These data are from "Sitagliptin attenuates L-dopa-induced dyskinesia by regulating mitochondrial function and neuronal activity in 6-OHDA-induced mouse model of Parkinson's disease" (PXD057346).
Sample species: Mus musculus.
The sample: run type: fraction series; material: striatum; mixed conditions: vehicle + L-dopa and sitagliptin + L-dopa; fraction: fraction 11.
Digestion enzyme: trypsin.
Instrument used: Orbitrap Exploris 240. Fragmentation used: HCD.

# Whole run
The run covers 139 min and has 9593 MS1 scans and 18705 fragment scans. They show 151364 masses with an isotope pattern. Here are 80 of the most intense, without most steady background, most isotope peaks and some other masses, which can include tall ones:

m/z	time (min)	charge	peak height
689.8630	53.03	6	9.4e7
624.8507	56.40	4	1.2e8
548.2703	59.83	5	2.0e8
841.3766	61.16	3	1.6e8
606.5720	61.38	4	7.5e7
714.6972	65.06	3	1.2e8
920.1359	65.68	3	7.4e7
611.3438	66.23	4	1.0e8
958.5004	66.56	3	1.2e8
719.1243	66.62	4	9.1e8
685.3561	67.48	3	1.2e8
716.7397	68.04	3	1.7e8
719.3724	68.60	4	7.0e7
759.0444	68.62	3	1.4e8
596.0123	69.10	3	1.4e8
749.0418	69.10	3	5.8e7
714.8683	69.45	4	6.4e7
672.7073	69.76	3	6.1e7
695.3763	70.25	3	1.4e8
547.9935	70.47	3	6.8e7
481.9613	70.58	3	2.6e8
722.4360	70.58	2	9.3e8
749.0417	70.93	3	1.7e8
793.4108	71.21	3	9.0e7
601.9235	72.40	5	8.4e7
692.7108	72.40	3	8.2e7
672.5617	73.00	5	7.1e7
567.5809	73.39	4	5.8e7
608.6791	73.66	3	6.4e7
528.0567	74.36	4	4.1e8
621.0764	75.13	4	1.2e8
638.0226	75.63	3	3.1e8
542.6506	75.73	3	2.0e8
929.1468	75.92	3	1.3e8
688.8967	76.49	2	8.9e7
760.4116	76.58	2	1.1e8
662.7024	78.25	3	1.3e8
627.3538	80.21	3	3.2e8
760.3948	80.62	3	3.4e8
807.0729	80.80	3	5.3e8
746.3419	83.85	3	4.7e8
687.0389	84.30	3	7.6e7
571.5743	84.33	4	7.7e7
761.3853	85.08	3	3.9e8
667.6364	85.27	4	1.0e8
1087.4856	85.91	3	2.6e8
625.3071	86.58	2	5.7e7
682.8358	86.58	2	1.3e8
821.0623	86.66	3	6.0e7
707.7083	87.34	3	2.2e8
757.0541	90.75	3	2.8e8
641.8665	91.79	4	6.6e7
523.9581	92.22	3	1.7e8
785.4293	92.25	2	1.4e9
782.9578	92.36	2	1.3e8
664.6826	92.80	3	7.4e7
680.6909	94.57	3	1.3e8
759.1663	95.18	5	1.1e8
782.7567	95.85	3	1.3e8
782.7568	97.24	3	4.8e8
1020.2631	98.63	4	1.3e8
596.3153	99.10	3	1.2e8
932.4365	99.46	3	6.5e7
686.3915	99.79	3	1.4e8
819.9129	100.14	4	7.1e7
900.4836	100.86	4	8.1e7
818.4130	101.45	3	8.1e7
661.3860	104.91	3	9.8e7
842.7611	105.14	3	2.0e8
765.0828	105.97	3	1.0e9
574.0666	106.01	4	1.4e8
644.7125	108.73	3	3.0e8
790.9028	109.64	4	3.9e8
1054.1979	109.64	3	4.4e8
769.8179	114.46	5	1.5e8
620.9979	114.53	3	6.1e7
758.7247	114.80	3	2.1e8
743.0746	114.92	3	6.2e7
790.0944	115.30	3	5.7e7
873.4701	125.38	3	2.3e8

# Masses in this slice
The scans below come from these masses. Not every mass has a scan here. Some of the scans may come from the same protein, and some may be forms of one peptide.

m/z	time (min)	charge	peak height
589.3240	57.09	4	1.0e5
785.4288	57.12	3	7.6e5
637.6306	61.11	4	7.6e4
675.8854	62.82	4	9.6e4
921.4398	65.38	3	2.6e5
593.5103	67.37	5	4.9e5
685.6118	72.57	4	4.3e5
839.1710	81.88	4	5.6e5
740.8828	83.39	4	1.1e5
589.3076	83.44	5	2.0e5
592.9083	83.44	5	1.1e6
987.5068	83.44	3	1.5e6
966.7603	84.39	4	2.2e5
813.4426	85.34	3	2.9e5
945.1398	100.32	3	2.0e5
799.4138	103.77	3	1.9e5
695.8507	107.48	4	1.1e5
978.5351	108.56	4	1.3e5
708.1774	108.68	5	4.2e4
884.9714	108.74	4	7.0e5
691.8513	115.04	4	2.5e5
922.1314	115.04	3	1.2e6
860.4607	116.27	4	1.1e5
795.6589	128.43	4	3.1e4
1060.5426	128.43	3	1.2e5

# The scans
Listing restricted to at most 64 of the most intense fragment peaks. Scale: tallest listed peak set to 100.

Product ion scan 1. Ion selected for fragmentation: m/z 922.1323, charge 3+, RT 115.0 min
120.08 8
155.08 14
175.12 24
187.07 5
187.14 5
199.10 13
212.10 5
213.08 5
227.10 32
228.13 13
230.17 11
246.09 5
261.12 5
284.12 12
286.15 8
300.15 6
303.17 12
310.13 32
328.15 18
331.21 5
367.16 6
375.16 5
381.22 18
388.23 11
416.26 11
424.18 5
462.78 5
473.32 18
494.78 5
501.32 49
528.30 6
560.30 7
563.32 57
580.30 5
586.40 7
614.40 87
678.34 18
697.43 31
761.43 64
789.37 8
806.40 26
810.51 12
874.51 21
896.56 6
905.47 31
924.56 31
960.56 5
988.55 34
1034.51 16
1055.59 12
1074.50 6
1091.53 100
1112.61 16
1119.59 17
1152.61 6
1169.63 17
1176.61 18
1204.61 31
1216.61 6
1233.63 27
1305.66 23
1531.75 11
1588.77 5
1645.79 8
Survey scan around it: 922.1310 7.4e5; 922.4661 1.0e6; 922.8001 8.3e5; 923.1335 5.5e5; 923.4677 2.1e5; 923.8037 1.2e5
Suggested sequence: [+229.1629]-TGILM[+15.9949]LNMGGPETLGEVQDFLQR
Reliability: 99%
Source protein: Ferrochelatase, mitochondrial (Fech, P22315)
Fragment assignments: immonium F 120.08 | int. GP 155.08 | y1 175.12 | int. GE 187.07 | int. PE-CO 199.10 | int. GGP 212.10 | int. PE 227.10 | int. LN 228.13 | intact tag 230.17 | int. NM 246.09 | int. LM[+15.9949] 261.12 | int. GPE 284.12 | y2-NH3 286.15 | int. LGE 300.15 | y2 303.17 | int. PET-H2O 310.13 | int. PET 328.15 | b1 331.21 | int. M[+15.9949]LN 375.16 | b2 388.23 | y3 416.26 | a3 473.32 | b3 501.32 | y4 563.32 | a4 586.40 | b4 614.40 | y5 678.34 | b5-CH4SO 697.43 | b5 761.43 | y6-NH3 789.37 | y6 806.40 | b6-CH4SO 810.51 | b6 874.51 | y7 905.47 | b7-CH4SO 924.56 | a7 960.56 | b7 988.55 | y8 1034.51 | b8-CH4SO 1055.59 | y9-NH3 1074.50 | y9 1091.53 | b9-CH4SO 1112.61 | b8 1119.59 | b10-CH4SO 1169.63 | b9 1176.61 | y10 1204.61 | b10-NH3 1216.61 | b10 1233.63 | y11 1305.66 | y13 1531.75 | y14 1588.77 | y15 1645.79

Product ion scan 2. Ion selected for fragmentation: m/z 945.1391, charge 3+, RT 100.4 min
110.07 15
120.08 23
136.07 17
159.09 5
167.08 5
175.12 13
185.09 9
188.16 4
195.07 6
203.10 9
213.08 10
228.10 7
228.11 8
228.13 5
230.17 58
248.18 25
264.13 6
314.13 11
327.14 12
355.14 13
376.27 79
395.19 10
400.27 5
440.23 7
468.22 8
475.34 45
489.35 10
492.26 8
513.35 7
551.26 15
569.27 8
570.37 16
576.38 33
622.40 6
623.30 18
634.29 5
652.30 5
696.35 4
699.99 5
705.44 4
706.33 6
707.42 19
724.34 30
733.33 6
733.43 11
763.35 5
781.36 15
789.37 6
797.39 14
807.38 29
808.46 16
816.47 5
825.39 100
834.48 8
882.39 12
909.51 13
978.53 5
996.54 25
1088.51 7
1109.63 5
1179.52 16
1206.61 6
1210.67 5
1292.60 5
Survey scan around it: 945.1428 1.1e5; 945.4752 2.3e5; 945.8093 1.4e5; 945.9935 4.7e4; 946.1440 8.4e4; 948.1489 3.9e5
Suggested sequence: [+229.1629]-DFMTTPPC[+57.0215]ITTETISTTMTVK[+229.1629]
Reliability: 99%
Source protein: Erythrocyte protein band 4.1-like 1 (Epb41l1, B6ZHC4)
Fragment assignments: immonium F 120.08 | int. TT-H2O 185.09 | int. TT 203.10 | intact tag 230.17 | int. PPC[+57.0215] 355.14 | y1 376.27 | int. PPC[+57.0215]I 468.22 | y2 475.34 | b2 492.26 | int. PPC[+57.0215]IT 569.27 | y3 576.38 | b3 623.30 | a4 696.35 | b4-H2O 706.33 | y4 707.42 | b4 724.34 | a5 797.39 | b5-H2O 807.38 | y5 808.46 | b5 825.39 | y6 909.51 | y7-H2O 978.53 | y7 996.54 | y8 1109.63 | b8 1179.52 | y9 1210.67 | b9 1292.60

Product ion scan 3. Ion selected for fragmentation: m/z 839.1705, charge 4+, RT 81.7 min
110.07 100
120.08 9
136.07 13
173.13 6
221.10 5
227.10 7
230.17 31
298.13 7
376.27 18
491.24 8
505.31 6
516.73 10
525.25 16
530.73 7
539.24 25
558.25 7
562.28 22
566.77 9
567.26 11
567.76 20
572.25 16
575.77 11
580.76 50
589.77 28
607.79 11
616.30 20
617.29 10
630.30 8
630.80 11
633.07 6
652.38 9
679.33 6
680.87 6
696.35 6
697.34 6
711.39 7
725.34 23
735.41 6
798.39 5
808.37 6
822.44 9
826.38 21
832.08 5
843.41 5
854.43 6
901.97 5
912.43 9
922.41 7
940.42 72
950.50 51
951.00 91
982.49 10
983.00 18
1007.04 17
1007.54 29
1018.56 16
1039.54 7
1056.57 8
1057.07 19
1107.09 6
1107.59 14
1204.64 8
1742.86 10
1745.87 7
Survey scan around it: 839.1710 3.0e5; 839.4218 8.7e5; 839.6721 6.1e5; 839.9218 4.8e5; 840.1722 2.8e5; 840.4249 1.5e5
Suggested sequence: [+229.1629]-TC[+57.0215]AYTNHTVLPEALERWPVSM[+15.9949]FEK[+229.1629]
Reliability: 90%
Source protein: Glycogen phosphorylase, brain form (Pygb, Q8CI94)
Fragment assignments: immonium H 110.07 | immonium F 120.08 | immonium Y 136.07 | int. PE 227.10 | intact tag 230.17 | int. PEA 298.13 | y1 376.27 | b2 491.24 | y2 505.31 | b7-NH3^2+ 530.73 | b7^2+ 539.24 | b3 562.28 | b8-H2O^2+ 580.76 | b8^2+ 589.77 | b9-H2O^2+ 630.30 | b9-H2O^2+ iso1 630.80 | y3 652.38 | int. PEALER 696.35 | a4 697.34 | b4 725.34 | y4-CH4SO 735.41 | a5 798.39 | b5-H2O 808.37 | y5-CH4SO 822.44 | b5 826.38 | a6 912.43 | b6-H2O 922.41 | b6 940.42 | y14-CH4SO^2+ 950.50 | y14-CH4SO^2+ iso1 951.00 | y14^2+ 982.49 | y14^2+ iso1 983.00 | y7-CH4SO 1018.56 | y8-CH4SO 1204.64

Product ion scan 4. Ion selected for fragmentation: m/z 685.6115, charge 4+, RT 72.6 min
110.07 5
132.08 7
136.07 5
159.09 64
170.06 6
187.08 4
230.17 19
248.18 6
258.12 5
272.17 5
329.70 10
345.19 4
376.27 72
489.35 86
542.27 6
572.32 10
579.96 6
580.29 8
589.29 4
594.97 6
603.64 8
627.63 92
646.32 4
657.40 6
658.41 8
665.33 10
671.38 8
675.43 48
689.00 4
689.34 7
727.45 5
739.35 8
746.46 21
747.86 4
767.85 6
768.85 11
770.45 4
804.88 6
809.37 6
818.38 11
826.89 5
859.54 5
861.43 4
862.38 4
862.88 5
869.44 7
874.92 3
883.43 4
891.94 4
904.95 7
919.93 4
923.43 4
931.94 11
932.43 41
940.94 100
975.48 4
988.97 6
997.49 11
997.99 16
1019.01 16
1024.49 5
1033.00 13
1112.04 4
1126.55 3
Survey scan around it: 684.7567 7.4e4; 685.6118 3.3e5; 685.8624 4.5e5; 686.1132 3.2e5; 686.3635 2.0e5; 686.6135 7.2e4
Suggested sequence: [+229.1629]-DRLQSC[+57.0215]YRGEGTLDLAWLK[+229.1629]
Reliability: 99%
Source protein: Plexin-A4 (Plxna4, Q80UG2)
Fragment assignments: immonium Y 136.07 | immonium W 159.09 | intact tag 230.17 | int. AW 258.12 | y3-NH3^2+ 329.70 | b1 345.19 | y1 376.27 | y2 489.35 | b13^3+ 589.29 | b14^3+ 627.63 | b8-NH3^2+ 646.32 | y3-NH3 658.41 | b15^3+ 665.33 | y3 675.43 | b16^3+ 689.00 | b16^3+ iso1 689.34 | b10-NH3^2+ 739.35 | y4 746.46 | b10^2+ 747.86 | b11-NH3^2+ 767.85 | b12-NH3^2+ 818.38 | b12^2+ 826.89 | y5 859.54 | b13-NH3^2+ 874.92 | b13^2+ 883.43 | b14-H2O^2+ 931.94 | b14-NH3^2+ 932.43 | b14^2+ 940.94 | b15-NH3^2+ 988.97 | b15^2+ 997.49 | b15^2+ iso1 997.99 | b16-NH3^2+ 1024.49 | b16^2+ 1033.00

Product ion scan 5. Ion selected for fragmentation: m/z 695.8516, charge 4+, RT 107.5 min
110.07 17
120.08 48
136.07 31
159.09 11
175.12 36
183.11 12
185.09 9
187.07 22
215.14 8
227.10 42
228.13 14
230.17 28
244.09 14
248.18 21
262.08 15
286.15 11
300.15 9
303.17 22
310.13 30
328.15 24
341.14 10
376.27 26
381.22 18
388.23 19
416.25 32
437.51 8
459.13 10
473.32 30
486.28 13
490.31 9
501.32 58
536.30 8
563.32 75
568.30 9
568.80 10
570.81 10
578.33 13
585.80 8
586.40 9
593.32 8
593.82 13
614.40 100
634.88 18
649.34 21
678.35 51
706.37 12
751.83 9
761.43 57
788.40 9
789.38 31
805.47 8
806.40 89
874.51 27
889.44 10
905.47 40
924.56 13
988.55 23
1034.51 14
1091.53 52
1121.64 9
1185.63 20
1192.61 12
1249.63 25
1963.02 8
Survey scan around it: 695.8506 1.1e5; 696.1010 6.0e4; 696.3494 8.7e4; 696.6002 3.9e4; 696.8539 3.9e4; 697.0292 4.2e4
Relative to scan 1, this peptide measures about 16.00 Da heavier. The peaks in common include scan 1's y2, y3, y4, y5, y6, y7, y8 and y9. Shifted by that mass: that scan's b9 to 1192.61, b10 to 1249.63.
Suggested sequence: [+229.1629]-TGILM[+15.9949]LNM[+15.9949]GGPETLGEVQDFLQR
Reliability: 99%
Source protein: Ferrochelatase, mitochondrial (Fech, P22315)
Fragment assignments: immonium F 120.08 | y1 175.12 | int. GE 187.07 | int. TL 215.14 | int. PE 227.10 | int. LN 228.13 | intact tag 230.17 | int. QD 244.09 | int. NM[+15.9949] 262.08 | y2-NH3 286.15 | int. LGE 300.15 | y2 303.17 | int. PET-H2O 310.13 | int. PET 328.15 | int. GGPE 341.14 | b2 388.23 | y3 416.25 | a3 473.32 | b3 501.32 | y4 563.32 | a4 586.40 | b4 614.40 | y5 678.35 | b5 761.43 | y6-H2O 788.40 | y6-NH3 789.38 | y6 806.40 | b6 874.51 | y7 905.47 | b7-CH4SO 924.56 | b7 988.55 | y8 1034.51 | y9 1091.53 | b10-CH4SO 1185.63 | b9 1192.61 | b10 1249.63

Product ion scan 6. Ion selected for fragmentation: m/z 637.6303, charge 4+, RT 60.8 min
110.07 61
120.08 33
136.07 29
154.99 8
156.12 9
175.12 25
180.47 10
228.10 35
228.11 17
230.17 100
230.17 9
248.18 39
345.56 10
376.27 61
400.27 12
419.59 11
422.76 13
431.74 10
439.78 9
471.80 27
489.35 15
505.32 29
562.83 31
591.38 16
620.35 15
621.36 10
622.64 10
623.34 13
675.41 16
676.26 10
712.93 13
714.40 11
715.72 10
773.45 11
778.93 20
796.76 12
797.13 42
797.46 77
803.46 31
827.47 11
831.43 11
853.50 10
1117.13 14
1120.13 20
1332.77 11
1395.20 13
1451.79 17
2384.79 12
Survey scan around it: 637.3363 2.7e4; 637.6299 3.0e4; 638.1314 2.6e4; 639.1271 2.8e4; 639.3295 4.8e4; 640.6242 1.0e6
Suggested sequence: [+229.1629]-ANVAK[+229.1629]PGLVDDFEK[+229.1629]K[+229.1629]
Reliability: 85%
Source protein: ATP synthase peripheral stalk subunit d, mitochondrial (Atp5pd, Q9DCX2)
Fragment assignments: immonium F 120.08 | intact tag 230.17 | y1 376.27 | b5^2+ 471.80 | y4^2+ 505.32 | y5^2+ 562.83 | y6^2+ 620.35 | y10^2+ 803.46

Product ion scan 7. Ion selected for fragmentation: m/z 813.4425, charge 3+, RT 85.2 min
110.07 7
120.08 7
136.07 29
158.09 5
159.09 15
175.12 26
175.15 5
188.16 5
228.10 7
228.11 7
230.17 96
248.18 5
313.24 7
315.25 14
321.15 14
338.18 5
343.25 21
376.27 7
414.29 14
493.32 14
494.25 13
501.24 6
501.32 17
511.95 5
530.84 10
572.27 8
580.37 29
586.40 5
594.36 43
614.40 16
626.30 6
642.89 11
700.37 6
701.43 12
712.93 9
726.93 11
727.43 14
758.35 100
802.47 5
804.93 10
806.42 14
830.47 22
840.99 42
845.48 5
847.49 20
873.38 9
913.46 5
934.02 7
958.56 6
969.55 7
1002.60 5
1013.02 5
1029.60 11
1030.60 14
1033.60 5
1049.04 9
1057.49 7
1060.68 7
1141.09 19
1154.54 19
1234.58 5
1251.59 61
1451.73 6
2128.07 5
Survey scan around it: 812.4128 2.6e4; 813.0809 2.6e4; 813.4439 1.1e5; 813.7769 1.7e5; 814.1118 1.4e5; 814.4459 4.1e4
Suggested sequence: [+229.1629]-LASLSEK[+229.1629]PPAIDWAYYR
Reliability: 99%
Source protein: ATP synthase peripheral stalk subunit d, mitochondrial (Atp5pd, Q9DCX2)
Fragment assignments: immonium Y 136.07 | y1-NH3 158.09 | immonium W 159.09 | y1 175.12 | intact tag 230.17 | a1 315.25 | y2-NH3 321.15 | y2 338.18 | b1 343.25 | b2 414.29 | int. PPAID 494.25 | y3 501.24 | b3 501.32 | y4 572.27 | a4 586.40 | b7^2+ 594.36 | b4 614.40 | y10^2+ 626.30 | b8^2+ 642.89 | b5 701.43 | b10^2+ 726.93 | b10^2+ iso1 727.43 | y5 758.35 | a6 802.47 | y11^2+ 804.93 | b6 830.47 | b12^2+ 840.99 | y6 873.38 | b13^2+ 934.02 | b14^2+ 969.55 | y15^2+ 1013.02 | y8 1057.49 | y9 1154.54 | y10-NH3 1234.58 | y10 1251.59

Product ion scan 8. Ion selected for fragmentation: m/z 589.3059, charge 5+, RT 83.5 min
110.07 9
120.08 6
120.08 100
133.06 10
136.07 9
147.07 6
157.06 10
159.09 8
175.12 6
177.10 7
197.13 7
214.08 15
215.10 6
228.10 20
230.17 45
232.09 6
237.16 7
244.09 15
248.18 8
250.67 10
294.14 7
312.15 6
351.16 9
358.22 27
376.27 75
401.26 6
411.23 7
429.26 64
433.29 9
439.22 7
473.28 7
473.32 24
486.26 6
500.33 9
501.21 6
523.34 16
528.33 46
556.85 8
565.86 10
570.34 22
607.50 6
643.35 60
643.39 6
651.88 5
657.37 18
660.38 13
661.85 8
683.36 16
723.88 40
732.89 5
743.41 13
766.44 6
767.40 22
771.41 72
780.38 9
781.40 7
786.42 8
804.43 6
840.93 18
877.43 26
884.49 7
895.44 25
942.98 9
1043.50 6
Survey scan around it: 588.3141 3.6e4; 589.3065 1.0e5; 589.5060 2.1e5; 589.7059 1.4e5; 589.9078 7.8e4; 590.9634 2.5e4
Suggested sequence: no peptide assigned

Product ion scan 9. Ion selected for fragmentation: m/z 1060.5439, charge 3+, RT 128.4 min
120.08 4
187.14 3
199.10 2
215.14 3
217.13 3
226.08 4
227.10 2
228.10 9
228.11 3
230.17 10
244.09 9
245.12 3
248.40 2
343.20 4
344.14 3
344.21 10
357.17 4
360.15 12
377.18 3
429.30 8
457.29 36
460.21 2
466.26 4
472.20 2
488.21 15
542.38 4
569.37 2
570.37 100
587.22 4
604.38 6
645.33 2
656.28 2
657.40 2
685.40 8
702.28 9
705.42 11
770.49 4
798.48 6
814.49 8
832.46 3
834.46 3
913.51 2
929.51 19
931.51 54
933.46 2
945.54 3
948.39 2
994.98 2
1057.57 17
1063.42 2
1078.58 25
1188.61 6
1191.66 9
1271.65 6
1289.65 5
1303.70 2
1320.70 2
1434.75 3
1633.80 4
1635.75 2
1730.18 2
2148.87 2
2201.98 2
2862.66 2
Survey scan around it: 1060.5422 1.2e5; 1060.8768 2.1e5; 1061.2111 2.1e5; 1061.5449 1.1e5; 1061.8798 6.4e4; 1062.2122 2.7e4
Suggested sequence: [+229.1629]-NIIPFDQMTIDDLNEIFPETK[+229.1629]LD
Reliability: 99%
Source protein: ATP synthase peripheral stalk subunit d, mitochondrial (Atp5pd, Q9DCX2)
Fragment assignments: immonium F 120.08 | int. TI-CO 187.14 | int. PE-CO 199.10 | int. TI 215.14 | int. PF-CO 217.13 | int. PE 227.10 | intact tag 230.17 | int. DQ 244.09 | int. PF 245.12 | int. IDD 344.14 | b1 344.21 | int. LNE 357.17 | int. PFD 360.15 | a2 429.30 | b2 457.29 | y6^2+ 466.26 | int. DLNE 472.20 | int. PFDQ 488.21 | a3 542.38 | b3 570.37 | y3 604.38 | int. PETK[+229.1629] 685.40 | y4 705.42 | int. PETK[+229.1629]L 798.48 | b5 814.49 | y5 834.46 | y6-H2O 913.51 | b6 929.51 | y6 931.51 | b7 1057.57 | y7 1078.58 | b8 1188.61 | y8 1191.66 | b9-H2O 1271.65 | b9 1289.65 | y9 1320.70 | y10 1434.75

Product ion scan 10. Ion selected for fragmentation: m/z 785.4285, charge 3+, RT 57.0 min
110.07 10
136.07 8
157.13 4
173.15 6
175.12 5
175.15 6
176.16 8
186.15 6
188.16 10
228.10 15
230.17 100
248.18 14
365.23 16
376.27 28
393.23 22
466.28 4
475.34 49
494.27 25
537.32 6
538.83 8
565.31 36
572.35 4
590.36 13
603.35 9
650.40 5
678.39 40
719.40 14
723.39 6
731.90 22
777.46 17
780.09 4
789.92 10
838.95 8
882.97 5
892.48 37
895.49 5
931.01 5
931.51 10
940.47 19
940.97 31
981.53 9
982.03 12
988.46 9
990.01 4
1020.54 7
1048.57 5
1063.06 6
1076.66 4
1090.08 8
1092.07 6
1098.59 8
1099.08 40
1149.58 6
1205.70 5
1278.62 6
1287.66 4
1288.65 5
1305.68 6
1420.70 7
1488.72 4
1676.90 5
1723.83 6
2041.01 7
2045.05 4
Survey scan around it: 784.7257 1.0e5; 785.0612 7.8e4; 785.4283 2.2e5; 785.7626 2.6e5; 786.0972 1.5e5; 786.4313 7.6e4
Suggested sequence: [+229.1629]-YTALVDQEEK[+229.1629]EDVK[+229.1629]
Reliability: 99%
Source protein: ATP synthase peripheral stalk subunit d, mitochondrial (Atp5pd, Q9DCX2)
Fragment assignments: immonium Y 136.07 | intact tag 230.17 | a1 365.23 | y1 376.27 | b1 393.23 | a2 466.28 | y2 475.34 | b2 494.27 | a3 537.32 | y5^2+ 538.83 | b3 565.31 | y3-H2O 572.35 | y3 590.36 | y6^2+ 603.35 | a4 650.40 | b4 678.39 | y4 719.40 | y8-NH3^2+ 723.39 | y8^2+ 731.90 | b5 777.46 | y10^2+ 838.95 | b11^2+ 882.97 | b6 892.48 | y11^2+ 895.49 | y12^2+ 931.01 | y12^2+ iso1 931.51 | b12^2+ 940.47 | b12^2+ iso1 940.97 | y13^2+ 981.53 | y13^2+ iso1 982.03 | b13^2+ 990.01 | b7 1020.54 | y5 1076.66 | b8 1149.58 | y6 1205.70 | b9 1278.62

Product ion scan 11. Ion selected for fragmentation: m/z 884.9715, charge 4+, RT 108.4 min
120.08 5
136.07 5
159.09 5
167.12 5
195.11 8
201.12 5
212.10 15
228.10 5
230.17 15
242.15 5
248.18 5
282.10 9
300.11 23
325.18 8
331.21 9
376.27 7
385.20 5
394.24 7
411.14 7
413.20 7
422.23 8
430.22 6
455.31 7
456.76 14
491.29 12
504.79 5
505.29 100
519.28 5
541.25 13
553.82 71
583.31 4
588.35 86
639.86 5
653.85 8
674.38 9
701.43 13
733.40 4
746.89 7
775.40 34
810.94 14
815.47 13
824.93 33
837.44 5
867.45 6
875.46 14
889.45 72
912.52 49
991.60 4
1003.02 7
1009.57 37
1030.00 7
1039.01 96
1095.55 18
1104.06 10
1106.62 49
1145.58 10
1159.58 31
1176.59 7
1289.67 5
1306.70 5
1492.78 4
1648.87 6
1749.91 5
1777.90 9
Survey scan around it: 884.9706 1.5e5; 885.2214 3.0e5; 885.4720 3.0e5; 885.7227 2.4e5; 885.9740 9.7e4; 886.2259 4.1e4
Suggested sequence: [+229.1629]-TITEYAREIWGVEPSDLQIPPPNLPK[+229.1629]D
Reliability: 99%
Source protein: Glycogen phosphorylase, brain form (Pygb, Q8CI94)
Fragment assignments: immonium Y 136.07 | immonium W 159.09 | int. PP-CO 167.12 | int. PP 195.11 | int. PN 212.10 | intact tag 230.17 | int. LQ 242.15 | int. PSD-H2O 282.10 | int. PSD 300.11 | int. PNL 325.18 | b1 331.21 | int. VEPS 413.20 | int. PPNL 422.23 | int. PK[+229.1629] 455.31 | y6^2+ 456.76 | y2 491.29 | y7^2+ 505.29 | int. PPPNL 519.28 | int. PSDLQ 541.25 | y8^2+ 553.82 | y3 588.35 | b9^2+ 653.85 | b4 674.38 | y4 701.43 | b10^2+ 746.89 | b11^2+ 775.40 | y5 815.47 | b12^2+ 824.93 | b5 837.44 | b13^2+ 889.45 | y6 912.52 | y7 1009.57 | b16-H2O^2+ 1030.00 | b16^2+ 1039.01 | b17^2+ 1095.55 | y8 1106.62 | b18^2+ 1159.58 | b8-NH3 1176.59 | b9-NH3 1289.67 | b9 1306.70 | b10 1492.78 | b12 1648.87 | a13 1749.91 | b13 1777.90

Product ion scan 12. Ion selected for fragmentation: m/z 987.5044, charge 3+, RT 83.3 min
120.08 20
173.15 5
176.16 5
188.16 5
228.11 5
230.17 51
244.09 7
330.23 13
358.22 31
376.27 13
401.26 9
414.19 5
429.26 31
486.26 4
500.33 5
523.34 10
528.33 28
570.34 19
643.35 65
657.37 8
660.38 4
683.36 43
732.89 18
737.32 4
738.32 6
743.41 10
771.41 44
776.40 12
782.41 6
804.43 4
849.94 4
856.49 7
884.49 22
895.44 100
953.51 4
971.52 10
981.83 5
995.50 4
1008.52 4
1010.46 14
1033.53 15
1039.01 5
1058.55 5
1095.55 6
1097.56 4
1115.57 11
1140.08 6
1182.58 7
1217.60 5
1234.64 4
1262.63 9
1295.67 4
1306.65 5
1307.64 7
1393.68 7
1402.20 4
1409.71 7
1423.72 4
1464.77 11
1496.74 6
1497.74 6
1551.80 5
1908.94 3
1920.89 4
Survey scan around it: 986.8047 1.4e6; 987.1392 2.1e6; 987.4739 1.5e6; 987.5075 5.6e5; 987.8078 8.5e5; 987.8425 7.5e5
Suggested sequence: [+229.1629]-QAVDQISSGFFSPK[+229.1629]DPDC[+57.0215]FK[+229.1629]
Reliability: 99%
Source protein: Glycogen phosphorylase, brain form (Pygb, Q8CI94)
Fragment assignments: immonium F 120.08 | intact tag 230.17 | int. DQ 244.09 | a1 330.23 | b1 358.22 | y1 376.27 | a2 401.26 | int. AVDQ 414.19 | b2 429.26 | a3 500.33 | y2 523.34 | b3 528.33 | int. PK[+229.1629]D 570.34 | b4 643.35 | int. SPK[+229.1629]D 657.37 | y3 683.36 | y8^2+ 732.89 | a5 743.41 | b5 771.41 | y9^2+ 776.40 | int. PK[+229.1629]DPD 782.41 | y10^2+ 849.94 | a6 856.49 | b6 884.49 | y5 895.44 | b7-H2O 953.51 | b7 971.52 | p-NH3^3+ 981.83 | y13^2+ 995.50 | y6 1010.46 | b15^2+ 1033.53 | y14^2+ 1039.01 | b8 1058.55 | y15^2+ 1095.55 | b9-H2O 1097.56 | b9 1115.57 | a10 1234.64 | b10 1262.63 | b11 1409.71 | y8 1464.77 | b12 1496.74 | b12 iso1 1497.74 | y9 1551.80

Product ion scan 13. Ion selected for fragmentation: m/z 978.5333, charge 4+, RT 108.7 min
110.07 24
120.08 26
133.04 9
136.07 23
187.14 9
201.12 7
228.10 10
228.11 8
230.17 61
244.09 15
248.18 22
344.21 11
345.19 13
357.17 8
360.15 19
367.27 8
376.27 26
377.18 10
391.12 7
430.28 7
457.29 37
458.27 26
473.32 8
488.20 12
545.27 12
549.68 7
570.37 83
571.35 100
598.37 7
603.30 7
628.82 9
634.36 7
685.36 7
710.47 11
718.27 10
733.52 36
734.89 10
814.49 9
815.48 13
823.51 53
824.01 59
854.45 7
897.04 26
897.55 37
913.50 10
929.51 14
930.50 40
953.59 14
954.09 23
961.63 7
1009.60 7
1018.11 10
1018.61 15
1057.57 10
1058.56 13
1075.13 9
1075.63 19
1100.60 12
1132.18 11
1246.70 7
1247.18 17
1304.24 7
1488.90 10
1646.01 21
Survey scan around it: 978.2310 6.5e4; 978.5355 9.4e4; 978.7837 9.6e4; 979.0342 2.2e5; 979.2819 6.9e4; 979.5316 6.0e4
Suggested sequence: [+229.1629]-NIIPFDQM[+15.9949]TIDDLNEIFPETK[+229.1629]LDK[+229.1629]K[+229.1629] picked at isotope +1
Reliability: 45%
Also possible: [+229.1629]-NIIPFDQM[+15.9949]TIDDLN[+0.9840]EIFPETK[+229.1629]LDK[+229.1629]K[+229.1629] (prob. 25%); [+229.1629]-N[+0.9840]IIPFDQM[+15.9949]TIDDLNEIFPETK[+229.1629]LDK[+229.1629]K[+229.1629] (prob. 10%)
Source protein: ATP synthase peripheral stalk subunit d, mitochondrial (Atp5pd, Q9DCX2), if the peptide is right
Fragment assignments (top candidate): immonium F 120.08 | intact tag 230.17 | b1 344.21 | int. LNE 357.17 | int. PFD 360.15 | y2^2+ 367.27 | y1 376.27 | int. DQM[+15.9949] 391.12 | b2 457.29 | int. PFDQ 488.20 | b3 570.37 | y9^3+ 598.37 | y6^2+ 710.47 | y2 733.52 | b5 814.49 | y8^2+ 823.51 | y8^2+ iso1 824.01 | y9^2+ 897.04 | y9^2+ iso1 897.55 | int. PETK[+229.1629]LD 913.50 | b6 929.51 | y10^2+ 953.59 | y10^2+ iso1 954.09 | y4 961.63 | y11-NH3^2+ 1009.60 | y11^2+ 1018.11 | y11^2+ iso1 1018.61 | b7 1057.57 | y12^2+ 1075.13 | y12^2+ iso1 1075.63 | y15^2+ 1246.70 | y8 1646.01

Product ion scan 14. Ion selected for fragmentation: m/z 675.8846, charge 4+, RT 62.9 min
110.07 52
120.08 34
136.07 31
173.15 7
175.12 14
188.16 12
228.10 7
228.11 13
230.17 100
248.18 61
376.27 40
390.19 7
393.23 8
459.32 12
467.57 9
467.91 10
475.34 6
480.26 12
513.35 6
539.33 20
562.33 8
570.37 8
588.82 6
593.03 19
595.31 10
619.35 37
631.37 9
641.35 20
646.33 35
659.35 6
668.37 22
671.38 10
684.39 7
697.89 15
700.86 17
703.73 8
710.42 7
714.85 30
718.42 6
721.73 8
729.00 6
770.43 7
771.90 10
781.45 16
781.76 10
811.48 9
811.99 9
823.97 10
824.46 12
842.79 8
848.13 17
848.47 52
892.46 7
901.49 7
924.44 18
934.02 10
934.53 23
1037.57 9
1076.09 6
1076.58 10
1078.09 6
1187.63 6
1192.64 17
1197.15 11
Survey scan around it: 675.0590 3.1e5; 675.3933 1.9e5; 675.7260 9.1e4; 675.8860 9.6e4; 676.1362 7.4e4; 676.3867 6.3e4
Suggested sequence: [+229.1629]-YSLSEDK[+229.1629]LIRQQIEYK[+229.1629]
Reliability: 99%
Source protein: Plexin-A4 (Plxna4, Q80UG2) (or a close relative)
Fragment assignments: immonium Y 136.07 | intact tag 230.17 | y1 376.27 | b1 393.23 | b2 480.26 | y2 539.33 | y7-NH3^2+ 588.82 | y10^3+ 593.03 | y11^3+ 631.37 | b7^2+ 641.35 | y3 668.37 | p-H2O^4+ 671.38 | b8^2+ 697.89 | y9^2+ 710.42 | y4 781.45 | b10-NH3^2+ 823.97 | b6 924.44 | y6 1037.57

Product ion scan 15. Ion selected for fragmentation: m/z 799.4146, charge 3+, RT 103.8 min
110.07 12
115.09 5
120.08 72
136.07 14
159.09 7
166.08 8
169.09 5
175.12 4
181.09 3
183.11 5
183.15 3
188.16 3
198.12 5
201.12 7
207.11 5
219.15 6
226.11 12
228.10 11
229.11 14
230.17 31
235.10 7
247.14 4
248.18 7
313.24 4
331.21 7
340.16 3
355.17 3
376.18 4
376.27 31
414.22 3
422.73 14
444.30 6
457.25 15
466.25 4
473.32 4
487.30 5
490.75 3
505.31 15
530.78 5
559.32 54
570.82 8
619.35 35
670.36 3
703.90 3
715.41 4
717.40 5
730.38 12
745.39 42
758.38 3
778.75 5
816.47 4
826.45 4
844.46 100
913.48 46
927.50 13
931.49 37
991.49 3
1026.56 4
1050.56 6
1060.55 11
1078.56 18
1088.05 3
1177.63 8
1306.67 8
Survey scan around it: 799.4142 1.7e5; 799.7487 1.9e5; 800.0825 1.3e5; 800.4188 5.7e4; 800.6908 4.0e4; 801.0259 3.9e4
Suggested sequence: [+229.1629]-TIDWVSFVEVM[+15.9949]PQNQ[+0.9840]K[+229.1629]
Reliability: 95%
Source protein: ATP synthase peripheral stalk subunit d, mitochondrial (Atp5pd, Q9DCX2)
Fragment assignments: immonium F 120.08 | immonium W 159.09 | int. PQ-CO 198.12 | int. ID-CO 201.12 | int. SF-CO 207.11 | int. FV-CO 219.15 | int. PQ 226.11 | int. ID 229.11 | intact tag 230.17 | int. SF 235.10 | int. FV 247.14 | b1 331.21 | int. PQN 340.16 | int. FVE 376.18 | y1 376.27 | y5-NH3^2+ 414.22 | y5^2+ 422.73 | b2 444.30 | y2-H2O 487.30 | y2 505.31 | b3 559.32 | y3 619.35 | a4 717.40 | y4-NH3 730.38 | b4 745.39 | b5-H2O 826.45 | y5 844.46 | b6-H2O 913.48 | y6-CH4SO 927.50 | b6 931.49 | y6 991.49 | y7-CH4SO 1026.56 | a7 1050.56 | b7-H2O 1060.55 | b7 1078.56 | b8 1177.63 | b9 1306.67

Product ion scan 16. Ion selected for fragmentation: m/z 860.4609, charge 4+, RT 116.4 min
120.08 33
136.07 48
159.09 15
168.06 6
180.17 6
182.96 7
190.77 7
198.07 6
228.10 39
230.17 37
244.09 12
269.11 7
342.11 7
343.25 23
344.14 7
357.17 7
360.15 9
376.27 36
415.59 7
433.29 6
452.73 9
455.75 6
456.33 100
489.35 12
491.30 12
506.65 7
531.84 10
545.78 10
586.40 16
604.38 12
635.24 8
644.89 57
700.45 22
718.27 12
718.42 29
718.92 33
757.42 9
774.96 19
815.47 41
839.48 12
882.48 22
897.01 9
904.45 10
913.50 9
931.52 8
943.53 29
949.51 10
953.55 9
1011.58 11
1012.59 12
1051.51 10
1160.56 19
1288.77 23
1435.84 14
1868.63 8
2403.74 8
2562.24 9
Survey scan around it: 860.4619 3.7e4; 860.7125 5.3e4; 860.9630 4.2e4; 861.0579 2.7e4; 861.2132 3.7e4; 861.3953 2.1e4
Suggested sequence: [+229.1629]-IIPFDQM[+15.9949]TIDDLNEIFPETK[+229.1629]LDK[+229.1629]
Reliability: 99%
Source protein: ATP synthase peripheral stalk subunit d, mitochondrial (Atp5pd, Q9DCX2)
Fragment assignments: immonium F 120.08 | intact tag 230.17 | int. DQ 244.09 | b1 343.25 | int. IDD 344.14 | int. LNE 357.17 | int. PFD 360.15 | y1 376.27 | b2 456.33 | y2 491.30 | y5^2+ 531.84 | y3 604.38 | int. PFDQM[+15.9949] 635.24 | y7^2+ 644.89 | b4 700.45 | y8^2+ 718.42 | y8^2+ iso1 718.92 | y9^2+ 774.96 | b5 815.47 | y10^2+ 839.48 | int. PETK[+229.1629]LD 913.50 | b6 943.53 | y7 1288.77 | y8 1435.84

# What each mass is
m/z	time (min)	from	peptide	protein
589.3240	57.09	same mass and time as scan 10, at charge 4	[+229.1629]-YTALVDQEEK[+229.1629]EDVK[+229.1629]	Atp5pd
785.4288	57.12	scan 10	[+229.1629]-YTALVDQEEK[+229.1629]EDVK[+229.1629]	Atp5pd
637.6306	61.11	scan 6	[+229.1629]-ANVAK[+229.1629]PGLVDDFEK[+229.1629]K[+229.1629]	Atp5pd
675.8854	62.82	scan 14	[+229.1629]-YSLSEDK[+229.1629]LIRQQIEYK[+229.1629]	Plxna4 (or a close relative)
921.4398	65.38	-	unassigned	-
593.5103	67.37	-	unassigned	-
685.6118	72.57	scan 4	[+229.1629]-DRLQSC[+57.0215]YRGEGTLDLAWLK[+229.1629]	Plxna4
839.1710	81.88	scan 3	[+229.1629]-TC[+57.0215]AYTNHTVLPEALERWPVSM[+15.9949]FEK[+229.1629]	Pygb
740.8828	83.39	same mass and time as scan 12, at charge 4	[+229.1629]-QAVDQISSGFFSPK[+229.1629]DPDC[+57.0215]FK[+229.1629]	Pygb
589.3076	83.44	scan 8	unassigned	-
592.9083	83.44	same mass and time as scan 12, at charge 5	[+229.1629]-QAVDQISSGFFSPK[+229.1629]DPDC[+57.0215]FK[+229.1629]	Pygb
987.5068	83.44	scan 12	[+229.1629]-QAVDQISSGFFSPK[+229.1629]DPDC[+57.0215]FK[+229.1629]	Pygb
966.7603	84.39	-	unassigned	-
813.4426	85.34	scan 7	[+229.1629]-LASLSEK[+229.1629]PPAIDWAYYR	Atp5pd
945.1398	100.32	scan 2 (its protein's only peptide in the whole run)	[+229.1629]-DFMTTPPC[+57.0215]ITTETISTTMTVK[+229.1629]	Epb41l1 (rests on one peptide)
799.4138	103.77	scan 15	[+229.1629]-TIDWVSFVEVM[+15.9949]PQNQ[+0.9840]K[+229.1629]	Atp5pd
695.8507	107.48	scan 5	[+229.1629]-TGILM[+15.9949]LNM[+15.9949]GGPETLGEVQDFLQR	Fech
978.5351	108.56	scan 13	[+229.1629]-NIIPFDQM[+15.9949]TIDDLNEIFPETK[+229.1629]LDK[+229.1629]K[+229.1629] picked at isotope +1 (only a guess)	Atp5pd, if the peptide is right
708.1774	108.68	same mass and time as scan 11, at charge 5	[+229.1629]-TITEYAREIWGVEPSDLQIPPPNLPK[+229.1629]D	Pygb
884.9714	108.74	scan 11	[+229.1629]-TITEYAREIWGVEPSDLQIPPPNLPK[+229.1629]D	Pygb
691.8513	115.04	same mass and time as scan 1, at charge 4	[+229.1629]-TGILM[+15.9949]LNMGGPETLGEVQDFLQR	Fech
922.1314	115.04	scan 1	[+229.1629]-TGILM[+15.9949]LNMGGPETLGEVQDFLQR	Fech
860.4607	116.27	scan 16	[+229.1629]-IIPFDQM[+15.9949]TIDDLNEIFPETK[+229.1629]LDK[+229.1629]	Atp5pd
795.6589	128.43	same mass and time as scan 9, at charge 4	[+229.1629]-NIIPFDQMTIDDLNEIFPETK[+229.1629]LD	Atp5pd
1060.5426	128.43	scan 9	[+229.1629]-NIIPFDQMTIDDLNEIFPETK[+229.1629]LD	Atp5pd

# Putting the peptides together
- Scans 3, 11 and 12: 3 peptides of Glycogen phosphorylase, brain form (Pygb, Q8CI94). These scans cover residues 372-395, 741-760 and 817-843 of its 843 residues.
- Scans 4 and 14: 2 peptides of Plexin-A4 (Plxna4, Q80UG2). These scans cover residues 368-386 and 1482-1497 of its 1893 residues. 1 of the peptides could also come from a close relative.
- Scans 6, 7, 9, 10, 15 and 16: 6 peptides of ATP synthase peripheral stalk subunit d, mitochondrial (Atp5pd, Q9DCX2). These scans cover residues 10-25, 42-73, 86-99 and 124-147 of its 161 residues. Scan 13 may belong here too.